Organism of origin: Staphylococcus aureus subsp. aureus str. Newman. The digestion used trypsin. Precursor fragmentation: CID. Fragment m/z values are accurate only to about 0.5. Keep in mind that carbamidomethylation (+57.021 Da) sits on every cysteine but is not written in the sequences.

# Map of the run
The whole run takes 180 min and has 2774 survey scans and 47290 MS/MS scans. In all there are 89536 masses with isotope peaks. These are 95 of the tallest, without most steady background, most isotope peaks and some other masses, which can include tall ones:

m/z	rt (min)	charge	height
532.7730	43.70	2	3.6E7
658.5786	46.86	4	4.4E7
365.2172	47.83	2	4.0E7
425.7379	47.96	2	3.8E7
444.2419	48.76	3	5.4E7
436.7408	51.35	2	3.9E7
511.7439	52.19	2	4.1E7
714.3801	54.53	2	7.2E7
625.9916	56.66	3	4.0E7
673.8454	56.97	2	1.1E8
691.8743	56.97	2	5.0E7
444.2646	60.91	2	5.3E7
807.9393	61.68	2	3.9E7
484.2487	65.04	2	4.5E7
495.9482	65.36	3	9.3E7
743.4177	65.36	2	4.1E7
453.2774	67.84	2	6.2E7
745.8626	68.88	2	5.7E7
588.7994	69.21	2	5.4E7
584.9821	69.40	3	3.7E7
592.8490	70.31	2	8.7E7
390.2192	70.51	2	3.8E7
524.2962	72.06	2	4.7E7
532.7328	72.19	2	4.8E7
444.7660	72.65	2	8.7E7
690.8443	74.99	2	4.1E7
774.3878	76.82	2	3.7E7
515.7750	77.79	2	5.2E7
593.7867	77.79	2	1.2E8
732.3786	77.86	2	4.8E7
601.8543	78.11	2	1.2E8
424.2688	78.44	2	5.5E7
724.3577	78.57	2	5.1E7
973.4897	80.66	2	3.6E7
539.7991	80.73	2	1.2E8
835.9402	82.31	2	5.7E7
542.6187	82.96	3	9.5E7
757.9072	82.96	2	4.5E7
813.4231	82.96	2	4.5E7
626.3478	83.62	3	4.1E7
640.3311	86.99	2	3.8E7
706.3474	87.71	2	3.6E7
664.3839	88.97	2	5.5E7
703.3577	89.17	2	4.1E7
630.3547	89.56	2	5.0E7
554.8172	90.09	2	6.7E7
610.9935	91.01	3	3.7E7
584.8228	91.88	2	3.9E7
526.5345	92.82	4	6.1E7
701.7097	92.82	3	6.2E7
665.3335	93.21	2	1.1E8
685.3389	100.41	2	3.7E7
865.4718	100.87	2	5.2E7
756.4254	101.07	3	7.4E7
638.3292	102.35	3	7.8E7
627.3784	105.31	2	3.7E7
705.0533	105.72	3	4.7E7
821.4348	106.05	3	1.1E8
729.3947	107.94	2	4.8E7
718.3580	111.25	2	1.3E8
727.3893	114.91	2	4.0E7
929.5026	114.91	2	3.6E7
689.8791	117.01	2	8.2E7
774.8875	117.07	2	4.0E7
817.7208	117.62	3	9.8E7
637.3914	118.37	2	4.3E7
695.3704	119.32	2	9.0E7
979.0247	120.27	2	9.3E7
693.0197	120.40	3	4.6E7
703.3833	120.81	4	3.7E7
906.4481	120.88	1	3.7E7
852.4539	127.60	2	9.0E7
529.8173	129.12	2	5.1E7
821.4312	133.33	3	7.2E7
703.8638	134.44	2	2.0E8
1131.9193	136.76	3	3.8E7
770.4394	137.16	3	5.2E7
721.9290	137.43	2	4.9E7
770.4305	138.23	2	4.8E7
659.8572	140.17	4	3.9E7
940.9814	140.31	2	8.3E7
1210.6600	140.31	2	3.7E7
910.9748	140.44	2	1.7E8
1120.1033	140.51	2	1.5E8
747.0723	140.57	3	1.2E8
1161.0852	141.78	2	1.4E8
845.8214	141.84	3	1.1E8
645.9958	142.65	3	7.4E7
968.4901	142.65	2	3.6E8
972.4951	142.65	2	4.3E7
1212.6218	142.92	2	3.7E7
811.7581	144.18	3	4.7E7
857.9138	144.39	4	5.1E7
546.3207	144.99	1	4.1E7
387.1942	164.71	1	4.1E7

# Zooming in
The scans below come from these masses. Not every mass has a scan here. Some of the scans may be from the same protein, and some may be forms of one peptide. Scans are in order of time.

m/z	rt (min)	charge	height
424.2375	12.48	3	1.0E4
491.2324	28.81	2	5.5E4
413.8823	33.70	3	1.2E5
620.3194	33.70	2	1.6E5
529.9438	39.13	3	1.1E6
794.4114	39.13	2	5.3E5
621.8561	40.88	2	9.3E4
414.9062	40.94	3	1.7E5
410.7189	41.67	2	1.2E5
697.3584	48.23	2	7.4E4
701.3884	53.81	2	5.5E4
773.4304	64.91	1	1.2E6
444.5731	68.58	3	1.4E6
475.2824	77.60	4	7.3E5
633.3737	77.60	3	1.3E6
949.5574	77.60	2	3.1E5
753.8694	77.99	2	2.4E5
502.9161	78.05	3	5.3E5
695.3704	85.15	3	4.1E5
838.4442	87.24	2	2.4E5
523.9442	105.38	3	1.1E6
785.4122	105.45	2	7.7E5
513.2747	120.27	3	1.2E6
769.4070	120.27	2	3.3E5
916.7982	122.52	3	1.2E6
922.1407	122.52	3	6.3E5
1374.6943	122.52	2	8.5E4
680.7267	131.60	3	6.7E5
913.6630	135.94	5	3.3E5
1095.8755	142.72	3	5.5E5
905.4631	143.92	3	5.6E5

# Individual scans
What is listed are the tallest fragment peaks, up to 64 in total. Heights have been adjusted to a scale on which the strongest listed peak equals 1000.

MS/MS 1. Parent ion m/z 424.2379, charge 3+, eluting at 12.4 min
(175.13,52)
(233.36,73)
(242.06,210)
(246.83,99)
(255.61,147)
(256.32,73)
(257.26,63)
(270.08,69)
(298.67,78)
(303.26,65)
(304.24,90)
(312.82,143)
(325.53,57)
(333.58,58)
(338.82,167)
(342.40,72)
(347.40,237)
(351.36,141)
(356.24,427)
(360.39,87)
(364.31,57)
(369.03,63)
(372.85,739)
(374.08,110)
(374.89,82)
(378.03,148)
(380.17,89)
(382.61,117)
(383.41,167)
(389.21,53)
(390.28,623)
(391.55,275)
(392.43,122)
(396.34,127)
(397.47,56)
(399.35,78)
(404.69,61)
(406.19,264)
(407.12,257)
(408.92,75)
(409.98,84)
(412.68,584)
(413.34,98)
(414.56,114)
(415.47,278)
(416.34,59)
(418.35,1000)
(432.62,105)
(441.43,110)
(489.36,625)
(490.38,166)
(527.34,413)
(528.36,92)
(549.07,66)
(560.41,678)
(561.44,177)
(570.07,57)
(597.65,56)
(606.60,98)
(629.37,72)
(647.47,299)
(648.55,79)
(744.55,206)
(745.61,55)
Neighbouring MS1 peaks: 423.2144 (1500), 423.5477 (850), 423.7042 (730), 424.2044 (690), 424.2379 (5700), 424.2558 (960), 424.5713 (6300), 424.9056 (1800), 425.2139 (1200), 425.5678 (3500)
Top candidate: RKNQPSAVSQR
P(correct): 0.99
Alternative assignments: none in contention
Labelled peaks:
175.13 y1
303.26 y2
312.82 b5²⁺
347.40 b6-H2O²⁺
356.24 b6²⁺
372.85 y7²⁺
390.28 y3
399.35 b3
418.35 precursor-H2O³⁺
441.43 b8²⁺
489.36 y4
490.38 y4+i
527.34 b4
528.36 b4+i
560.41 y5
561.44 y5+i
629.37 y6-H2O
647.47 y6
648.55 y6+i
744.55 y7
745.61 y7+i

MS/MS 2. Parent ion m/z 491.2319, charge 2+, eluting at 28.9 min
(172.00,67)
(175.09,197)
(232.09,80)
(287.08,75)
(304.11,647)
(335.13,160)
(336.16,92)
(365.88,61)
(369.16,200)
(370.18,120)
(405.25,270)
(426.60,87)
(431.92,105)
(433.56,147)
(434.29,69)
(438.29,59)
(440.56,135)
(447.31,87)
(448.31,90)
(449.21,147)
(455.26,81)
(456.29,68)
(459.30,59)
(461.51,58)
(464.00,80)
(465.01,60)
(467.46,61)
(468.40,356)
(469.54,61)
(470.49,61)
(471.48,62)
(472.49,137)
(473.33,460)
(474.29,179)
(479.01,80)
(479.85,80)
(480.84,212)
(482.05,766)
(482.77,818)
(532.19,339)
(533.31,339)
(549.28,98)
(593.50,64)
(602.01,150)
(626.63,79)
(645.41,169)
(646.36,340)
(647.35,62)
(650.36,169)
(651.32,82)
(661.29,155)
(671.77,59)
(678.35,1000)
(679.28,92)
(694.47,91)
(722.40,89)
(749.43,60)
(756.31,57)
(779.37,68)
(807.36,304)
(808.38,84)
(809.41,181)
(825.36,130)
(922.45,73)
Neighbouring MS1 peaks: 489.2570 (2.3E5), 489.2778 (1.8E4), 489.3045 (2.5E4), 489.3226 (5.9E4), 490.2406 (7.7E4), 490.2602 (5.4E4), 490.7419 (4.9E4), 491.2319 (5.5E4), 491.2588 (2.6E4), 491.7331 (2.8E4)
Top candidate: RMNFEER
P(correct): 0.95
Alternative assignments: none in contention
Labelled peaks:
175.09 y1
287.08 y2-NH3
304.11 y2
482.05 precursor-H2O²⁺
549.28 b4
650.36 a5
661.29 b5-NH3
678.35 b5
679.28 b5+i
694.47 y5
779.37 a6
807.36 b6
825.36 y6

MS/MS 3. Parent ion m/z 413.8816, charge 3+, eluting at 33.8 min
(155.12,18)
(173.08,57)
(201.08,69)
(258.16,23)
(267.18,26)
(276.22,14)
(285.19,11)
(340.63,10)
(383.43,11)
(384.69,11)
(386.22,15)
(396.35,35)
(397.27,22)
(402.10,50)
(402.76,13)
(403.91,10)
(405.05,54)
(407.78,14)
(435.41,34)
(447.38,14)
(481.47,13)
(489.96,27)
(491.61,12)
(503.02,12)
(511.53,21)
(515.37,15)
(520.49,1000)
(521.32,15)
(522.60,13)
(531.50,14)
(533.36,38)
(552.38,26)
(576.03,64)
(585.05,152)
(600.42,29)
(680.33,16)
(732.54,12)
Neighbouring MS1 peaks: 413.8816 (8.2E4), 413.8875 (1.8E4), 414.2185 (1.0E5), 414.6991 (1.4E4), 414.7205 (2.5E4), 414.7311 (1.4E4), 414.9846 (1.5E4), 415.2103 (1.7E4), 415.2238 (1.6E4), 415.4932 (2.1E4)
Top candidate: AEGLHGDITQAK
P(correct): 0.99
Alternative assignments: none in contention
Labelled peaks:
173.08 a2
201.08 b2
258.16 b3
435.41 y8²⁺
520.49 y10²⁺
576.03 y11-H2O²⁺
585.05 y11²⁺

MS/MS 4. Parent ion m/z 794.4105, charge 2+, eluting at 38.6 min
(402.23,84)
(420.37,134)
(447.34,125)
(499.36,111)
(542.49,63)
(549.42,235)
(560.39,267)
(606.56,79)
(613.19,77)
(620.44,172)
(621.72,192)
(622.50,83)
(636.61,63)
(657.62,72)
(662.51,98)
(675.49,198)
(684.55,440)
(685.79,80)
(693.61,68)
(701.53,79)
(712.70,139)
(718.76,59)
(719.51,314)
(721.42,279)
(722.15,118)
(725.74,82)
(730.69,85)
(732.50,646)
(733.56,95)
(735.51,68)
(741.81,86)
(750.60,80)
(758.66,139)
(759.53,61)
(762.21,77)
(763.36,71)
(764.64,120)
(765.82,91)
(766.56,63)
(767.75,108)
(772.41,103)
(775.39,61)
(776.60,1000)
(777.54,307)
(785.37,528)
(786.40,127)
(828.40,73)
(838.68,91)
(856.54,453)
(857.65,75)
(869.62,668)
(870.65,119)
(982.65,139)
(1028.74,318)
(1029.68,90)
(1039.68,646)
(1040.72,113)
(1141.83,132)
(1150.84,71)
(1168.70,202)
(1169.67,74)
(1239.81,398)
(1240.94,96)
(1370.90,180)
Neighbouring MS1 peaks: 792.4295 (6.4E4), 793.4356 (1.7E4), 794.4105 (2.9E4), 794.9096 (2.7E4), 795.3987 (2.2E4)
Top candidate: GYKAEGLHGDITQAK
P(correct): 0.99
Alternative assignments: none in contention
Labelled peaks:
420.37 b4
447.34 y4
542.49 y5-H2O
549.42 b5
560.39 y5
606.56 b6
620.44 y12²⁺
657.62 y6-H2O
675.49 y6
684.55 y13²⁺
701.53 b7-H2O
719.51 b7
732.50 y7
733.56 y7+i
785.37 precursor-H2O²⁺
856.54 b8
857.65 b8+i
869.62 y8
870.65 y8+i
982.65 y9
1028.74 b10
1029.68 b10+i
1039.68 y10
1040.72 y10+i
1141.83 b11
1150.84 y11-H2O
1168.70 y11
1169.67 y11+i
1239.81 y12
1240.94 y12+i
1370.90 b13

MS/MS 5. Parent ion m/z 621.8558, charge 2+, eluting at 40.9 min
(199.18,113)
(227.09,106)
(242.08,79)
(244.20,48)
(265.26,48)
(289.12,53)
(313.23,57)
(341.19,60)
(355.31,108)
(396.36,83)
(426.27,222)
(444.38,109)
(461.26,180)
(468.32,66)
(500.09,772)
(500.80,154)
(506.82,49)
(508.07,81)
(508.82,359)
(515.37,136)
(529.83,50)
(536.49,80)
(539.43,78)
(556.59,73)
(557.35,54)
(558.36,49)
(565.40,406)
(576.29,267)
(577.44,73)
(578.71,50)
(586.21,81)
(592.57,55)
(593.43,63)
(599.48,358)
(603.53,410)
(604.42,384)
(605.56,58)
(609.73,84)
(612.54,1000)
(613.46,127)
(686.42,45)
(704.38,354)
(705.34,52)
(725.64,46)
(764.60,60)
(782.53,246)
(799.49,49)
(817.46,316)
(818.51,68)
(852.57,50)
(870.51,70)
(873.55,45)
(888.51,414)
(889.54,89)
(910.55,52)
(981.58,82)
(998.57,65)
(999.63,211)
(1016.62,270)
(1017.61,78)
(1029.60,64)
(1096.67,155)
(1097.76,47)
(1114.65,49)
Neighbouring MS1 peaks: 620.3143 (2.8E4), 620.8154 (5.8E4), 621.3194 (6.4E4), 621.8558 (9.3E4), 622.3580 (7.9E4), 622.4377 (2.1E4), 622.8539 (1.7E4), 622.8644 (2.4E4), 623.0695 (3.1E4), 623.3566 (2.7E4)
Top candidate: IIQALKDQADK
P(correct): 0.99
Alternative assignments: none in contention
Labelled peaks:
199.18 a2
227.09 b2
244.20 y2-H2O
355.31 b3
426.27 b4
461.26 y4
508.82 y9²⁺
539.43 b5
565.40 y10²⁺
576.29 y5
577.44 y5+i
612.54 precursor-H2O²⁺
686.42 y6-H2O
704.38 y6
705.34 y6+i
764.60 b7-H2O
782.53 b7
799.49 y7-H2O
817.46 y7
818.51 y7+i
870.51 y8-H2O
888.51 y8
889.54 y8+i
910.55 b8
981.58 b9
998.57 y9-H2O
999.63 y9-NH3
1016.62 y9
1017.61 y9+i
1096.67 b10
1097.76 b10+i

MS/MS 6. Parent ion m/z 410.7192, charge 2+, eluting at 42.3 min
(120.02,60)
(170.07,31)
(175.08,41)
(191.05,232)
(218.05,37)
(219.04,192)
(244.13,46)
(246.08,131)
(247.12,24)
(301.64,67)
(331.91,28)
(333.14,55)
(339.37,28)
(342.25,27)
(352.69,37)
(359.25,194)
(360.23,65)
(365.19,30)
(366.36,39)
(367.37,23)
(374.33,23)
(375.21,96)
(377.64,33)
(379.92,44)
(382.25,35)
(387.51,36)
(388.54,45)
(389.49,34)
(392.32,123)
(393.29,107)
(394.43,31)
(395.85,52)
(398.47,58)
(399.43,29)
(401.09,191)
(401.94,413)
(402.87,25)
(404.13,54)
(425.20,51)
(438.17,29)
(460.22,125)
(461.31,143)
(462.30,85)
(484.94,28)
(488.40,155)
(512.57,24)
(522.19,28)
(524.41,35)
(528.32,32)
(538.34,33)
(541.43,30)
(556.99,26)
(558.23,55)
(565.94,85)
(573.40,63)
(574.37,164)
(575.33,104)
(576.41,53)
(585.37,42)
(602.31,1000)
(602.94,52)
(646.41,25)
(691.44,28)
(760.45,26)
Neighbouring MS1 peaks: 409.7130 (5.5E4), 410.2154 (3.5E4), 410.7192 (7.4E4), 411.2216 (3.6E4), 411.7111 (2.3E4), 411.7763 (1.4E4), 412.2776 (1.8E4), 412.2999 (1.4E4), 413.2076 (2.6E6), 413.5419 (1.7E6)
Top candidate: AFNEIAR
P(correct): 0.99
Alternative assignments: none in contention
Labelled peaks:
120.02 imm(F)
175.08 y1
191.05 a2
219.04 b2
246.08 y2
333.14 b3
342.25 y3-NH3
359.25 y3
360.23 y3+i
375.21 y6²⁺
401.94 precursor-H2O²⁺
488.40 y4
558.23 b5-NH3
602.31 y5
646.41 b6

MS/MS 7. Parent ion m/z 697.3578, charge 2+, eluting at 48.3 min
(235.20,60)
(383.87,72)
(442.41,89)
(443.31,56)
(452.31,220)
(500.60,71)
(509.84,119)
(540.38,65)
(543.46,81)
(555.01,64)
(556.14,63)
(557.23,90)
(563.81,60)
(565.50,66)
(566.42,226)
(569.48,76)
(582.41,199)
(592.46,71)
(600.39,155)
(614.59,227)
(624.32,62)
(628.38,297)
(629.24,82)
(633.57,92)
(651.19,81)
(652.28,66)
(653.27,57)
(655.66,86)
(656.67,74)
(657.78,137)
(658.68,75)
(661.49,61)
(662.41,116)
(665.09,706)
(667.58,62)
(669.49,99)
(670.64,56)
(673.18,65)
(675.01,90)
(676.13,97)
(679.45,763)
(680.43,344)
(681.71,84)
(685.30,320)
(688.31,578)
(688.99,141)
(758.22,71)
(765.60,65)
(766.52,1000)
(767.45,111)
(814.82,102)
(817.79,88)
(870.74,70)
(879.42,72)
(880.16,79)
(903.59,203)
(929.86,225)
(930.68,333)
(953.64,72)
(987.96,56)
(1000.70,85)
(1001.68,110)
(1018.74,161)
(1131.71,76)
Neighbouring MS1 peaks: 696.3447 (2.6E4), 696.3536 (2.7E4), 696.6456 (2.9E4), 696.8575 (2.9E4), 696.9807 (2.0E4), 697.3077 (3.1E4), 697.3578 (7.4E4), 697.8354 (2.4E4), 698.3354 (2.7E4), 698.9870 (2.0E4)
Top candidate: YVIDHPEVQQR[Label:13C(6)15N(4)]
P(correct): 0.99
Alternative assignments: none in contention
Labelled peaks:
235.20 a2
383.87 y6²⁺
452.31 y7²⁺
509.84 y8²⁺
540.38 y4
566.42 y9²⁺
600.39 a5
628.38 b5
629.24 b5+i
669.49 y5
670.64 y5+i
688.31 precursor-H2O²⁺
766.52 y6
767.45 y6+i
903.59 y7
953.64 b8
1018.74 y8
1131.71 y9

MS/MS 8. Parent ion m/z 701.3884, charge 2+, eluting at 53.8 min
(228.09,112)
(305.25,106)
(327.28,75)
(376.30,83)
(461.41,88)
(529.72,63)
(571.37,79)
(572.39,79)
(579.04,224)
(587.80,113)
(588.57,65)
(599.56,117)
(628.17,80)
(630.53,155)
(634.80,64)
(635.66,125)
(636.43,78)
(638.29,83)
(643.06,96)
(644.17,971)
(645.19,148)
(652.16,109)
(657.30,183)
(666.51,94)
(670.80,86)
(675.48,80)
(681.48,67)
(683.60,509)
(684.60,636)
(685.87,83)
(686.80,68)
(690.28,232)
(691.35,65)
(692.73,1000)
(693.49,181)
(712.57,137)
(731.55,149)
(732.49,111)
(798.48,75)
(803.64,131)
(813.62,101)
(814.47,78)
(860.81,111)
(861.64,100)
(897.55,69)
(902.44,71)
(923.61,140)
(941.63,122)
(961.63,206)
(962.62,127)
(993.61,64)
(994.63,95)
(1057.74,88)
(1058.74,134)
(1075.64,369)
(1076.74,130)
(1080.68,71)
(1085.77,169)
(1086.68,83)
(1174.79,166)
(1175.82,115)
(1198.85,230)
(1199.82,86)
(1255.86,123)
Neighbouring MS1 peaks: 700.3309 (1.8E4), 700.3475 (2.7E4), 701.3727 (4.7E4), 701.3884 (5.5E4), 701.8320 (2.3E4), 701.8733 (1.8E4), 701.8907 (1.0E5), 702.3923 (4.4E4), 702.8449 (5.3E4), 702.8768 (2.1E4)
Top candidate: DREVVITQSGIGK
P(correct): 0.99
Alternative assignments: none in contention
Labelled peaks:
461.41 y5
572.39 y6-NH3
599.56 b5
644.17 y12²⁺
684.60 a6
692.73 precursor-H2O²⁺
712.57 b6
803.64 y8
813.62 b7
923.61 b8-H2O
941.63 b8
1057.74 a10
1085.77 b10
1086.68 b10+i
1198.85 b11
1199.82 b11+i
1255.86 b12

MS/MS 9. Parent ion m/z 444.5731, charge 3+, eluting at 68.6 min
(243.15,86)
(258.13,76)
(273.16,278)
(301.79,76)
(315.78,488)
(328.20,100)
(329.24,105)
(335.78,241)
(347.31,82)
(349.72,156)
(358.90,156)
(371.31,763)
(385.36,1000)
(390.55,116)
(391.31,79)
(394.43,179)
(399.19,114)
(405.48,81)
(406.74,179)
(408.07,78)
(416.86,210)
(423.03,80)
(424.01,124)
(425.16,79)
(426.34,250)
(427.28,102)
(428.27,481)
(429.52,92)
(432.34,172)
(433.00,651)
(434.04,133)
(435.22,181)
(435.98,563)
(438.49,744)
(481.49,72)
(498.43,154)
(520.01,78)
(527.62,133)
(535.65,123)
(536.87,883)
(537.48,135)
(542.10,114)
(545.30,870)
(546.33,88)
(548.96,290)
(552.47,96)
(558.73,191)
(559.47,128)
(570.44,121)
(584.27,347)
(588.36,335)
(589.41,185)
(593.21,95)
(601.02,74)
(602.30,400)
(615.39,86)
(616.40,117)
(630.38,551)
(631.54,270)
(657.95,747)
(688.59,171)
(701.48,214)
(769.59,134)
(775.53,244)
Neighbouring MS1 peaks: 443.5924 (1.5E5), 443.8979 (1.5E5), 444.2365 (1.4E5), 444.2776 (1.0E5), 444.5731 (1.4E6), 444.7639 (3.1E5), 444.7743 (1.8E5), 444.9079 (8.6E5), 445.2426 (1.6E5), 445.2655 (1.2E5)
Top candidate: unidentified

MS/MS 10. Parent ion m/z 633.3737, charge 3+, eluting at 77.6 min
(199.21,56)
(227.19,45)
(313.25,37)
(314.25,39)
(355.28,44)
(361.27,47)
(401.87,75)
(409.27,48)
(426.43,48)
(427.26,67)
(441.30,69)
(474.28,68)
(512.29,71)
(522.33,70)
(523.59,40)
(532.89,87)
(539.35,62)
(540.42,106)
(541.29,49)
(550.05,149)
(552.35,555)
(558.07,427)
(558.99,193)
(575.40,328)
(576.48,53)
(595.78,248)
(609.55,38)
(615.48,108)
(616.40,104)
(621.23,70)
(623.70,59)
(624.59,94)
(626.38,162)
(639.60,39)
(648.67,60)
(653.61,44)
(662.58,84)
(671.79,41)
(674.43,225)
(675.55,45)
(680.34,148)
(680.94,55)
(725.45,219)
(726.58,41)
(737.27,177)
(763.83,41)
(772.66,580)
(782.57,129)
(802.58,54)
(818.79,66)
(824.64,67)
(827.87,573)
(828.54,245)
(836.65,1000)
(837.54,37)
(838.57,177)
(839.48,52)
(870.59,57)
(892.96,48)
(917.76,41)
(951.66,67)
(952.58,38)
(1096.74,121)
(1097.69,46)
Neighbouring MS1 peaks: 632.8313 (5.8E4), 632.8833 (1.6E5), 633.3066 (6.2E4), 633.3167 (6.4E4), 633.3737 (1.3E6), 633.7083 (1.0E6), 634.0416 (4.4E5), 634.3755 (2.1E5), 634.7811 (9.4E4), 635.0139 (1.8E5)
Compared with scan 5, this peptide measures about 655.40 Da heavier. Shared peaks include scan 5's b2, b3, b4, b5, b7 and b10. Moved by the same mass, divided by the ion's charge: scan 5's y9²⁺ to 836.65 (y15²⁺ here).
Top candidate: IIQALKDQADKVTLVSR
P(correct): 0.99
Alternative assignments: none in contention
Labelled peaks:
199.21 a2
227.19 b2
355.28 b3
361.27 y3
426.43 b4
474.28 y4
539.35 b5
550.05 y10-H2O²⁺
558.07 y15³⁺
575.40 y5
576.48 y5+i
595.78 y16³⁺
662.58 b12²⁺
674.43 y6
675.55 y6+i
680.34 y12²⁺
737.27 y13²⁺
772.66 y14²⁺
782.57 b7
802.58 y7
836.65 y15²⁺
917.76 y8
1096.74 b10
1097.69 b10+i

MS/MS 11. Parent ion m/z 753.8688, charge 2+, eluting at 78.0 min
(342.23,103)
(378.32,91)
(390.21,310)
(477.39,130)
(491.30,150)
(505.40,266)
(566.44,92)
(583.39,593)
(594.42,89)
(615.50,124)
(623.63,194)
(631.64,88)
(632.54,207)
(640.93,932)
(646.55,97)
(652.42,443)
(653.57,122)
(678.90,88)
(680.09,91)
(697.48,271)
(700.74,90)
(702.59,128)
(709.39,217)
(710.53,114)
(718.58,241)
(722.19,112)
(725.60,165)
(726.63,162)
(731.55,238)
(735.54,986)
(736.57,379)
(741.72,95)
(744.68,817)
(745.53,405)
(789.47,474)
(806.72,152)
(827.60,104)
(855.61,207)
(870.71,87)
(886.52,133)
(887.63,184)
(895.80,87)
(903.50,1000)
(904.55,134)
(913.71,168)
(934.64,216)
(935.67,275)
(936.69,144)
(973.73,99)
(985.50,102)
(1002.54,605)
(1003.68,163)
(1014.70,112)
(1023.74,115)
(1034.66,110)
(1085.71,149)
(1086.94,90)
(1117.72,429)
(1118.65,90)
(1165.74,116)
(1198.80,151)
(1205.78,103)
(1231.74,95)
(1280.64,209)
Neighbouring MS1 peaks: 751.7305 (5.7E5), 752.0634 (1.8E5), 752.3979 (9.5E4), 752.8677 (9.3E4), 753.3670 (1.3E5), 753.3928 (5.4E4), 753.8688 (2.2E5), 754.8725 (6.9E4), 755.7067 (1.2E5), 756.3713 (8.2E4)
Top candidate: ILDYVNHFDSQR
P(correct): 0.99
Alternative assignments: none in contention
Labelled peaks:
342.23 b3
390.21 y3
477.39 a4
505.40 b4 or y4
583.39 y9²⁺
640.93 y10²⁺
652.42 y5
653.57 y5+i
697.48 y11²⁺
718.58 b6
744.68 precursor-H2O²⁺
789.47 y6
855.61 b7
886.52 y7-NH3
903.50 y7
904.55 y7+i
985.50 b8-NH3 or y8-NH3
1002.54 y8
1003.68 y8+i
1117.72 b9
1118.65 b9+i
1165.74 y9
1280.64 y10

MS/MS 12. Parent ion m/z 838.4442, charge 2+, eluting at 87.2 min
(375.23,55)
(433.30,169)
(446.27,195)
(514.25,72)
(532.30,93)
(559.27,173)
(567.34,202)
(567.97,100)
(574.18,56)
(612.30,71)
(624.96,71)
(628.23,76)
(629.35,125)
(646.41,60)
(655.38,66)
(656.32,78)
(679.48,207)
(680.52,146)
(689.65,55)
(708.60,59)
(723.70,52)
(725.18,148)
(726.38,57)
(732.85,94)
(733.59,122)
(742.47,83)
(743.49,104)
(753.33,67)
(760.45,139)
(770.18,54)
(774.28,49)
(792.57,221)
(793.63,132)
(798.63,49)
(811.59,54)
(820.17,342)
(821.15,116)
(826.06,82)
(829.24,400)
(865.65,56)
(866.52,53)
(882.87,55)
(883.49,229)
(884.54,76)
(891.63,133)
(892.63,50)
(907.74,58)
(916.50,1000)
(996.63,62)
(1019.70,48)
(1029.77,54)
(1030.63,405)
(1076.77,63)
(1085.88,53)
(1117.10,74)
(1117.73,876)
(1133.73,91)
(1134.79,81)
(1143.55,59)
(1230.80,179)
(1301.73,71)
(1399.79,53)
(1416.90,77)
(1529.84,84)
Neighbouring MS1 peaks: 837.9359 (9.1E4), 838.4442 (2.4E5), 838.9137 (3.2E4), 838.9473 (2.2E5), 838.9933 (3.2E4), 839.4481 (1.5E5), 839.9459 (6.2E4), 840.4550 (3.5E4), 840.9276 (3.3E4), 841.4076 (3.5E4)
Top candidate: FINAISNPNNSMIIK
P(correct): 0.99
Alternative assignments: none in contention
Labelled peaks:
375.23 b3
446.27 b4
559.27 b5 or y10²⁺
629.35 b6-NH3
646.41 b6
708.60 y13²⁺
742.47 b7-H2O
743.49 b7-NH3
760.45 b7
829.24 precursor-H2O²⁺
916.50 y8
1030.63 y9
1117.73 y10
1230.80 y11
1301.73 y12
1399.79 b13-NH3
1529.84 b14

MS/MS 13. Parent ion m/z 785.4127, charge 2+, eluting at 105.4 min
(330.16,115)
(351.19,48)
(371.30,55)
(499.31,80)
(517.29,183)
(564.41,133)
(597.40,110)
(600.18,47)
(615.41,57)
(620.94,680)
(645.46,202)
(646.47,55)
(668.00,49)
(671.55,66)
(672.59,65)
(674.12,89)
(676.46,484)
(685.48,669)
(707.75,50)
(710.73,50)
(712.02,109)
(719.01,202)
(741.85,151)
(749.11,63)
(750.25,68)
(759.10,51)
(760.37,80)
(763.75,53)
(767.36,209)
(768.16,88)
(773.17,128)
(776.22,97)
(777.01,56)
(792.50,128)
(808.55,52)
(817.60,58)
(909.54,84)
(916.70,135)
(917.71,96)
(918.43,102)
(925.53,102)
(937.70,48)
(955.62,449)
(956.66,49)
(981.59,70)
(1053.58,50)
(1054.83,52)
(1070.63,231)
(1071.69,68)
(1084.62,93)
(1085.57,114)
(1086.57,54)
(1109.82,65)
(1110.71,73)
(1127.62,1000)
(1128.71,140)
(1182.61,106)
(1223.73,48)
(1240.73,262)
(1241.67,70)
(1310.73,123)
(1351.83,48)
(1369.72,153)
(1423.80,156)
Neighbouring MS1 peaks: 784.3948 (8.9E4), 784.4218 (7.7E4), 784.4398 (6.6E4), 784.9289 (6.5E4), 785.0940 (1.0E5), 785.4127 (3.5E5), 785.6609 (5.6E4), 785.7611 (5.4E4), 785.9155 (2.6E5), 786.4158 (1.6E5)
Top candidate: SLELGDYFKEQLK
P(correct): 0.99
Alternative assignments: none in contention
Labelled peaks:
330.16 b3
371.30 y3-NH3
499.31 y4-H2O
517.29 y4
564.41 y9²⁺
597.40 b6-H2O
615.41 b6
620.94 y10²⁺
645.46 y5
646.47 y5+i
676.46 y11-H2O²⁺
685.48 y11²⁺
741.85 y12²⁺
760.37 b7-H2O
792.50 y6
925.53 b8
937.70 y7-H2O
955.62 y7
956.66 y7+i
1070.63 y8
1071.69 y8+i
1127.62 y9
1128.71 y9+i
1182.61 b10
1223.73 y10-NH3
1240.73 y10
1241.67 y10+i
1310.73 b11
1351.83 y11-H2O
1369.72 y11
1423.80 b12

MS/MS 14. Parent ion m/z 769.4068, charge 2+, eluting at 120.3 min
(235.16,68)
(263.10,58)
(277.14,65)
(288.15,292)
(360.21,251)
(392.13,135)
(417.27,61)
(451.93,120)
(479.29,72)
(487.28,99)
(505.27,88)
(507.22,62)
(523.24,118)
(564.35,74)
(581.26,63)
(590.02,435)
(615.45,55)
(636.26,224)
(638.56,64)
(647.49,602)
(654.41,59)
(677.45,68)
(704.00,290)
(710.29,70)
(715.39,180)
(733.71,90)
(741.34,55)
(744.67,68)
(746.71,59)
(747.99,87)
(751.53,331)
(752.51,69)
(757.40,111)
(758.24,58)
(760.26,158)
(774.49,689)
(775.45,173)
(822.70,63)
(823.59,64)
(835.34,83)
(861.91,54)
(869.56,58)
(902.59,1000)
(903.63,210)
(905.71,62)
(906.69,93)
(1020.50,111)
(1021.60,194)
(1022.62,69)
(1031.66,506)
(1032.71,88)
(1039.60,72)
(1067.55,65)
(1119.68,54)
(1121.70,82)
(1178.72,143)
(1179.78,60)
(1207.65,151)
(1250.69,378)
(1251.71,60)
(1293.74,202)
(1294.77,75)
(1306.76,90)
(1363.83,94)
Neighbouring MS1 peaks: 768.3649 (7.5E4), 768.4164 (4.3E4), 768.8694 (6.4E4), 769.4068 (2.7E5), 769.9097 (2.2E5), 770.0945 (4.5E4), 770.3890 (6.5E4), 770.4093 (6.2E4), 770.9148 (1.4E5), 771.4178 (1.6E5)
Top candidate: MLDFEKPLFEIR
P(correct): 0.99
Alternative assignments: none in contention
Labelled peaks:
288.15 y2
360.21 b3
417.27 y3
451.93 y7²⁺
479.29 a4
507.22 b4
564.35 y4
590.02 y9²⁺
636.26 b5
647.49 y10²⁺
677.45 y5
704.00 y11²⁺
757.40 y6-NH3
758.24 y6-NH3+i
760.26 precursor-H2O²⁺
774.49 y6
775.45 y6+i
902.59 y7
903.63 y7+i
1031.66 y8
1032.71 y8+i
1121.70 b9
1178.72 y9
1179.78 y9+i
1250.69 b10
1251.71 b10+i
1293.74 y10
1294.77 y10+i
1363.83 b11

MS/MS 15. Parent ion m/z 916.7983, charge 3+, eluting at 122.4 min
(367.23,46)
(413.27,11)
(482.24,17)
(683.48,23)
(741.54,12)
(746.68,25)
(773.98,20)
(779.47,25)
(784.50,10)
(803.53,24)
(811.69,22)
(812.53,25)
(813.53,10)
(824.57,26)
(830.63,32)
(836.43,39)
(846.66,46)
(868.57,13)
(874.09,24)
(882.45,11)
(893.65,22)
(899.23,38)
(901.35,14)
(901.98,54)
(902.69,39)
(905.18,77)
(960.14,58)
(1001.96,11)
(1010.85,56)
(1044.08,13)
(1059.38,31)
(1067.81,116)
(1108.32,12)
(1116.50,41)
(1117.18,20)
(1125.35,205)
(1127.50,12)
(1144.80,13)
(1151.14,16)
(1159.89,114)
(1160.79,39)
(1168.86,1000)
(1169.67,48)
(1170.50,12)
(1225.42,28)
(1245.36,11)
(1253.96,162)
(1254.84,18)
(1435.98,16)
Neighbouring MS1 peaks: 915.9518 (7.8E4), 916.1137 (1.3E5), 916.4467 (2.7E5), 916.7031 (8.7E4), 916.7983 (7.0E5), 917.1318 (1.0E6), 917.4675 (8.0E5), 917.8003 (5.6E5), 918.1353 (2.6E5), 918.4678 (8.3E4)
Top candidate: ELGISDNTVQSLESMGFKEPTPIQK
P(correct): 0.99
Alternative assignments: none in contention
Labelled peaks:
683.48 y6
746.68 y13²⁺
779.47 y21³⁺
812.53 y7
813.53 y7+i
836.43 y23³⁺
846.66 y15²⁺
874.09 y24³⁺
905.18 b17²⁺
1010.85 y18²⁺
1067.81 y19²⁺
1125.35 y20²⁺
1159.89 y21-H2O²⁺
1168.86 y21²⁺
1225.42 y22²⁺
1253.96 y23²⁺

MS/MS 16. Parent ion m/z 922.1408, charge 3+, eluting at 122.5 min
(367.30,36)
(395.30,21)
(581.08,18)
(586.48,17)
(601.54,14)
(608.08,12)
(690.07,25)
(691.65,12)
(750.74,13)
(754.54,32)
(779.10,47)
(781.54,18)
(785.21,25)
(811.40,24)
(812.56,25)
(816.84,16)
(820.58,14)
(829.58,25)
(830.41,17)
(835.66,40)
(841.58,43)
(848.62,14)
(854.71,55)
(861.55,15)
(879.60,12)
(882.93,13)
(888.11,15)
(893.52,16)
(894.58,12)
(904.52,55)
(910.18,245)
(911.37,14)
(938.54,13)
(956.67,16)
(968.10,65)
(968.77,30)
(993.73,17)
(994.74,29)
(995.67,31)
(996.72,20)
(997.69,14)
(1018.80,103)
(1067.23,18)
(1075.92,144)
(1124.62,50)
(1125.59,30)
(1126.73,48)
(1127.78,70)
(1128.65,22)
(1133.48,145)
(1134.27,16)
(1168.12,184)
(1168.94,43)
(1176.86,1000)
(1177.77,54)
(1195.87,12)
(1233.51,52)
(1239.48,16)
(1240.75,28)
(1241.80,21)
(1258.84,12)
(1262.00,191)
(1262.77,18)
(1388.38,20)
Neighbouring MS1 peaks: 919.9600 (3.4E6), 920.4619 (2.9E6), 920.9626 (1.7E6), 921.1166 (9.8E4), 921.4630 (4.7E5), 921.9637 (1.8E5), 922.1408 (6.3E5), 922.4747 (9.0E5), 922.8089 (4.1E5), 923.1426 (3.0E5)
Relative to scan 15, this peptide measures about 16.03 Da heavier. Moved by the same mass, divided by the ion's charge: that scan's y13²⁺ to 754.54, y15²⁺ to 854.71, y18²⁺ to 1018.80, y19²⁺ to 1075.92, y20²⁺ to 1133.48.
Top candidate: ELGISDNTVQSLESMGFK[Label:13C(6)15N(2)]EPTPIQK[Label:13C(6)15N(2)]
P(correct): 0.99
Alternative assignments: none in contention
Labelled peaks:
395.30 b4-H2O
690.07 y12²⁺
754.54 y13²⁺
841.58 y23³⁺
854.71 y15²⁺
968.10 y17²⁺
1018.80 y18²⁺
1075.92 y19²⁺
1133.48 y20²⁺
1176.86 y21²⁺
1262.00 y23²⁺

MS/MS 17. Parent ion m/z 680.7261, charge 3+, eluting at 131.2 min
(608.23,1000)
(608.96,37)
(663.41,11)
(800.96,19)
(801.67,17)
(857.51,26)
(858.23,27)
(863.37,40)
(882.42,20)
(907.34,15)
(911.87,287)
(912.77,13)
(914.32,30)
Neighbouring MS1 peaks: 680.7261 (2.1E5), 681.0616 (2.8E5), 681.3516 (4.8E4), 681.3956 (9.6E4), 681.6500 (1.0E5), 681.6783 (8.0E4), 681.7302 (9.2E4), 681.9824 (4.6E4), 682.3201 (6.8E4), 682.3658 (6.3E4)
Top candidate: FAPPLIITKEELDLALEK
P(correct): 0.60
Alternative assignments: none in contention
Labelled peaks:
608.23 y16³⁺
863.37 y15²⁺
911.87 y16²⁺

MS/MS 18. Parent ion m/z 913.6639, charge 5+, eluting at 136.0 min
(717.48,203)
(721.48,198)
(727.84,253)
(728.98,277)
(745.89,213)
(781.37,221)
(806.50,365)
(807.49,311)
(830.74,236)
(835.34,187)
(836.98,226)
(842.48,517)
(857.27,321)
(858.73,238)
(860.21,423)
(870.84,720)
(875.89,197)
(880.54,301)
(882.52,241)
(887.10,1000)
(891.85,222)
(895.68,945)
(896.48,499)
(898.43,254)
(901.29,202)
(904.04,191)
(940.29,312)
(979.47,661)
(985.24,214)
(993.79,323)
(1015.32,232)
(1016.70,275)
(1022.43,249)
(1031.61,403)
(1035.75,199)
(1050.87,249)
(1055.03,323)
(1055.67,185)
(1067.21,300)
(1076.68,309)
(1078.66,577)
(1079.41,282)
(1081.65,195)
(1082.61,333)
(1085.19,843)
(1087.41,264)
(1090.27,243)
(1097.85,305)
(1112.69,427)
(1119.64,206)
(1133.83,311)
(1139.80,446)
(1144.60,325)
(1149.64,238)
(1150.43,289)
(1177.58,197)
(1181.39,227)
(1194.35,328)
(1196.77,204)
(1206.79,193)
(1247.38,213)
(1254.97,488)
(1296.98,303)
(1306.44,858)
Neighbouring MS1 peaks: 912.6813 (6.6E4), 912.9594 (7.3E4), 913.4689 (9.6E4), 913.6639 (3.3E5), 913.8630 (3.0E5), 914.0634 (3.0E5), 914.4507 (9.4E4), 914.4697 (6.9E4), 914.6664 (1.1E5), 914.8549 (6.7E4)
Top candidate: not identified

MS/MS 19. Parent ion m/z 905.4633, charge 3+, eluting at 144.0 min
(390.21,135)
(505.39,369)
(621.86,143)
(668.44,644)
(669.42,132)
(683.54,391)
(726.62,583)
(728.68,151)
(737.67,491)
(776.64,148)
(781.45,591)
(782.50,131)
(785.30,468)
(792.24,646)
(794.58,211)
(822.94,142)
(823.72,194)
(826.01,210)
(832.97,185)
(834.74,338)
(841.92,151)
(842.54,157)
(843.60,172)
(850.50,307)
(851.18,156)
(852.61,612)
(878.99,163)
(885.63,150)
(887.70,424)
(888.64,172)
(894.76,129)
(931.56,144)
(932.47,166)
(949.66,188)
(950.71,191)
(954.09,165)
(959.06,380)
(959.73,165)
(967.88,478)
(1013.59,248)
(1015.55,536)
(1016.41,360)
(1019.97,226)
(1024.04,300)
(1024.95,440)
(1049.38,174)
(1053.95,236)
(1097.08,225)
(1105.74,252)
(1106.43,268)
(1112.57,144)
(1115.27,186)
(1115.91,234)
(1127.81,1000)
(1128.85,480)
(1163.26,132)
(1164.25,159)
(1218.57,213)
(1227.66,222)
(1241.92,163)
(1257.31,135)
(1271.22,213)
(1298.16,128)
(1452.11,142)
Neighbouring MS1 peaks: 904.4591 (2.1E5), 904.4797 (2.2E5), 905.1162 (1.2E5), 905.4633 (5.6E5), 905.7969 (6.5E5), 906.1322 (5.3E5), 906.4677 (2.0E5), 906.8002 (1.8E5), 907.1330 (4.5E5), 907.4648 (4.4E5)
Top candidate: IDTPFKDNSLDNLIIYALYDQSR
P(correct): 0.99
Alternative assignments: none in contention
Labelled peaks:
390.21 y3
505.39 y4
668.44 y5
669.42 y5+i
728.68 b13-H2O²⁺
737.67 b13²⁺
781.45 y6
782.50 y6+i
792.24 y13²⁺
850.50 b15²⁺
852.61 y7
931.56 b8
932.47 b16²⁺
949.66 y16²⁺
967.88 b17²⁺
1015.55 y8
1016.41 y8+i
1024.04 b18²⁺
1105.74 b19²⁺
1163.26 b20²⁺
1241.92 y10

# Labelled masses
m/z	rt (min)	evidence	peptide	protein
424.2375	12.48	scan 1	RKNQPSAVSQR	Uncharacterized protein (A0A0H3KFQ4)
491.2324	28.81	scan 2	RMNFEER	Uncharacterized protein (A0A0H3KFQ4)
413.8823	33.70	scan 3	AEGLHGDITQAK	cshA
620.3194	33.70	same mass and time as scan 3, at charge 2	AEGLHGDITQAK	cshA
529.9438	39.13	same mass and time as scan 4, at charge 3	GYKAEGLHGDITQAK	cshA
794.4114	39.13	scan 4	GYKAEGLHGDITQAK	cshA
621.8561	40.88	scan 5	IIQALKDQADK	rocD2
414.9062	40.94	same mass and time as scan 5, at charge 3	IIQALKDQADK	rocD2
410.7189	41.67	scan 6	AFNEIAR	Uncharacterized protein (A0A0H3KD65)
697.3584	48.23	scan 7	YVIDHPEVQQR[Label:13C(6)15N(4)]	Glycosyl transferase, group 1 family protein (A0A0H3KB58)
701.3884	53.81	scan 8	DREVVITQSGIGK	mtnN
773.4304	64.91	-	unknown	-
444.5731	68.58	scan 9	unknown	-
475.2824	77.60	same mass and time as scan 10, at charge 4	IIQALKDQADKVTLVSR	rocD2
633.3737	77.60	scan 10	IIQALKDQADKVTLVSR	rocD2
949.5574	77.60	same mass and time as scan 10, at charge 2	IIQALKDQADKVTLVSR	rocD2
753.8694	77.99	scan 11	ILDYVNHFDSQR	Glycosyl transferase, group 1 family protein (A0A0H3KB58)
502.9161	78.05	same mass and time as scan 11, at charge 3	ILDYVNHFDSQR	Glycosyl transferase, group 1 family protein (A0A0H3KB58)
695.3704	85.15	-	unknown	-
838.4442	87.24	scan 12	FINAISNPNNSMIIK	Uncharacterized protein (A0A0H3K982)
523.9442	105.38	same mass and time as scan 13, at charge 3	SLELGDYFKEQLK	rocD2
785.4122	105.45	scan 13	SLELGDYFKEQLK	rocD2
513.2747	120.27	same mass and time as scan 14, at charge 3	MLDFEKPLFEIR	accA
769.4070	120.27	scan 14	MLDFEKPLFEIR	accA
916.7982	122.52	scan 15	ELGISDNTVQSLESMGFKEPTPIQK	cshA
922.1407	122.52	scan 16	ELGISDNTVQSLESMGFK[Label:13C(6)15N(2)]EPTPIQK[Label:13C(6)15N(2)]	cshA
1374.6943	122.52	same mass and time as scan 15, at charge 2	ELGISDNTVQSLESMGFKEPTPIQK	cshA
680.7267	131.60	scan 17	FAPPLIITKEELDLALEK (uncertain)	rocD2, if the peptide is right
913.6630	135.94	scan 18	unknown	-
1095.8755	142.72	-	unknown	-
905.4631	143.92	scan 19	IDTPFKDNSLDNLIIYALYDQSR	Uncharacterized protein (A0A0H3K982)

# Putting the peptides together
- Scans 1 and 2: 2 peptides of Uncharacterized protein (NWMN_0969, A0A0H3KFQ4). These scans cover residues 298-315 of its 339 residues.
- Scans 3, 4, 15 and 16: 3 peptides of DEAD-box ATP-dependent RNA helicase CshA (cshA, Q99SH6). These scans cover residues 6-30 and 264-278 of its 506 residues.
- Scans 5, 10 and 13: 3 peptides of Ornithine aminotransferase 2 (rocD2, P60297). These scans cover residues 61-77 and 312-324 of its 396 residues. Scan 17 may belong here too.
- Scans 7 and 11: 2 peptides of Glycosyl transferase, group 1 family protein (NWMN_0527, A0A0H3KB58). These scans cover residues 121-132 and 458-468 of its 496 residues.
- Scans 12 and 19: 2 peptides of Uncharacterized protein (NWMN_1721, A0A0H3K982). These scans cover residues 33-55 and 188-202 of its 262 residues.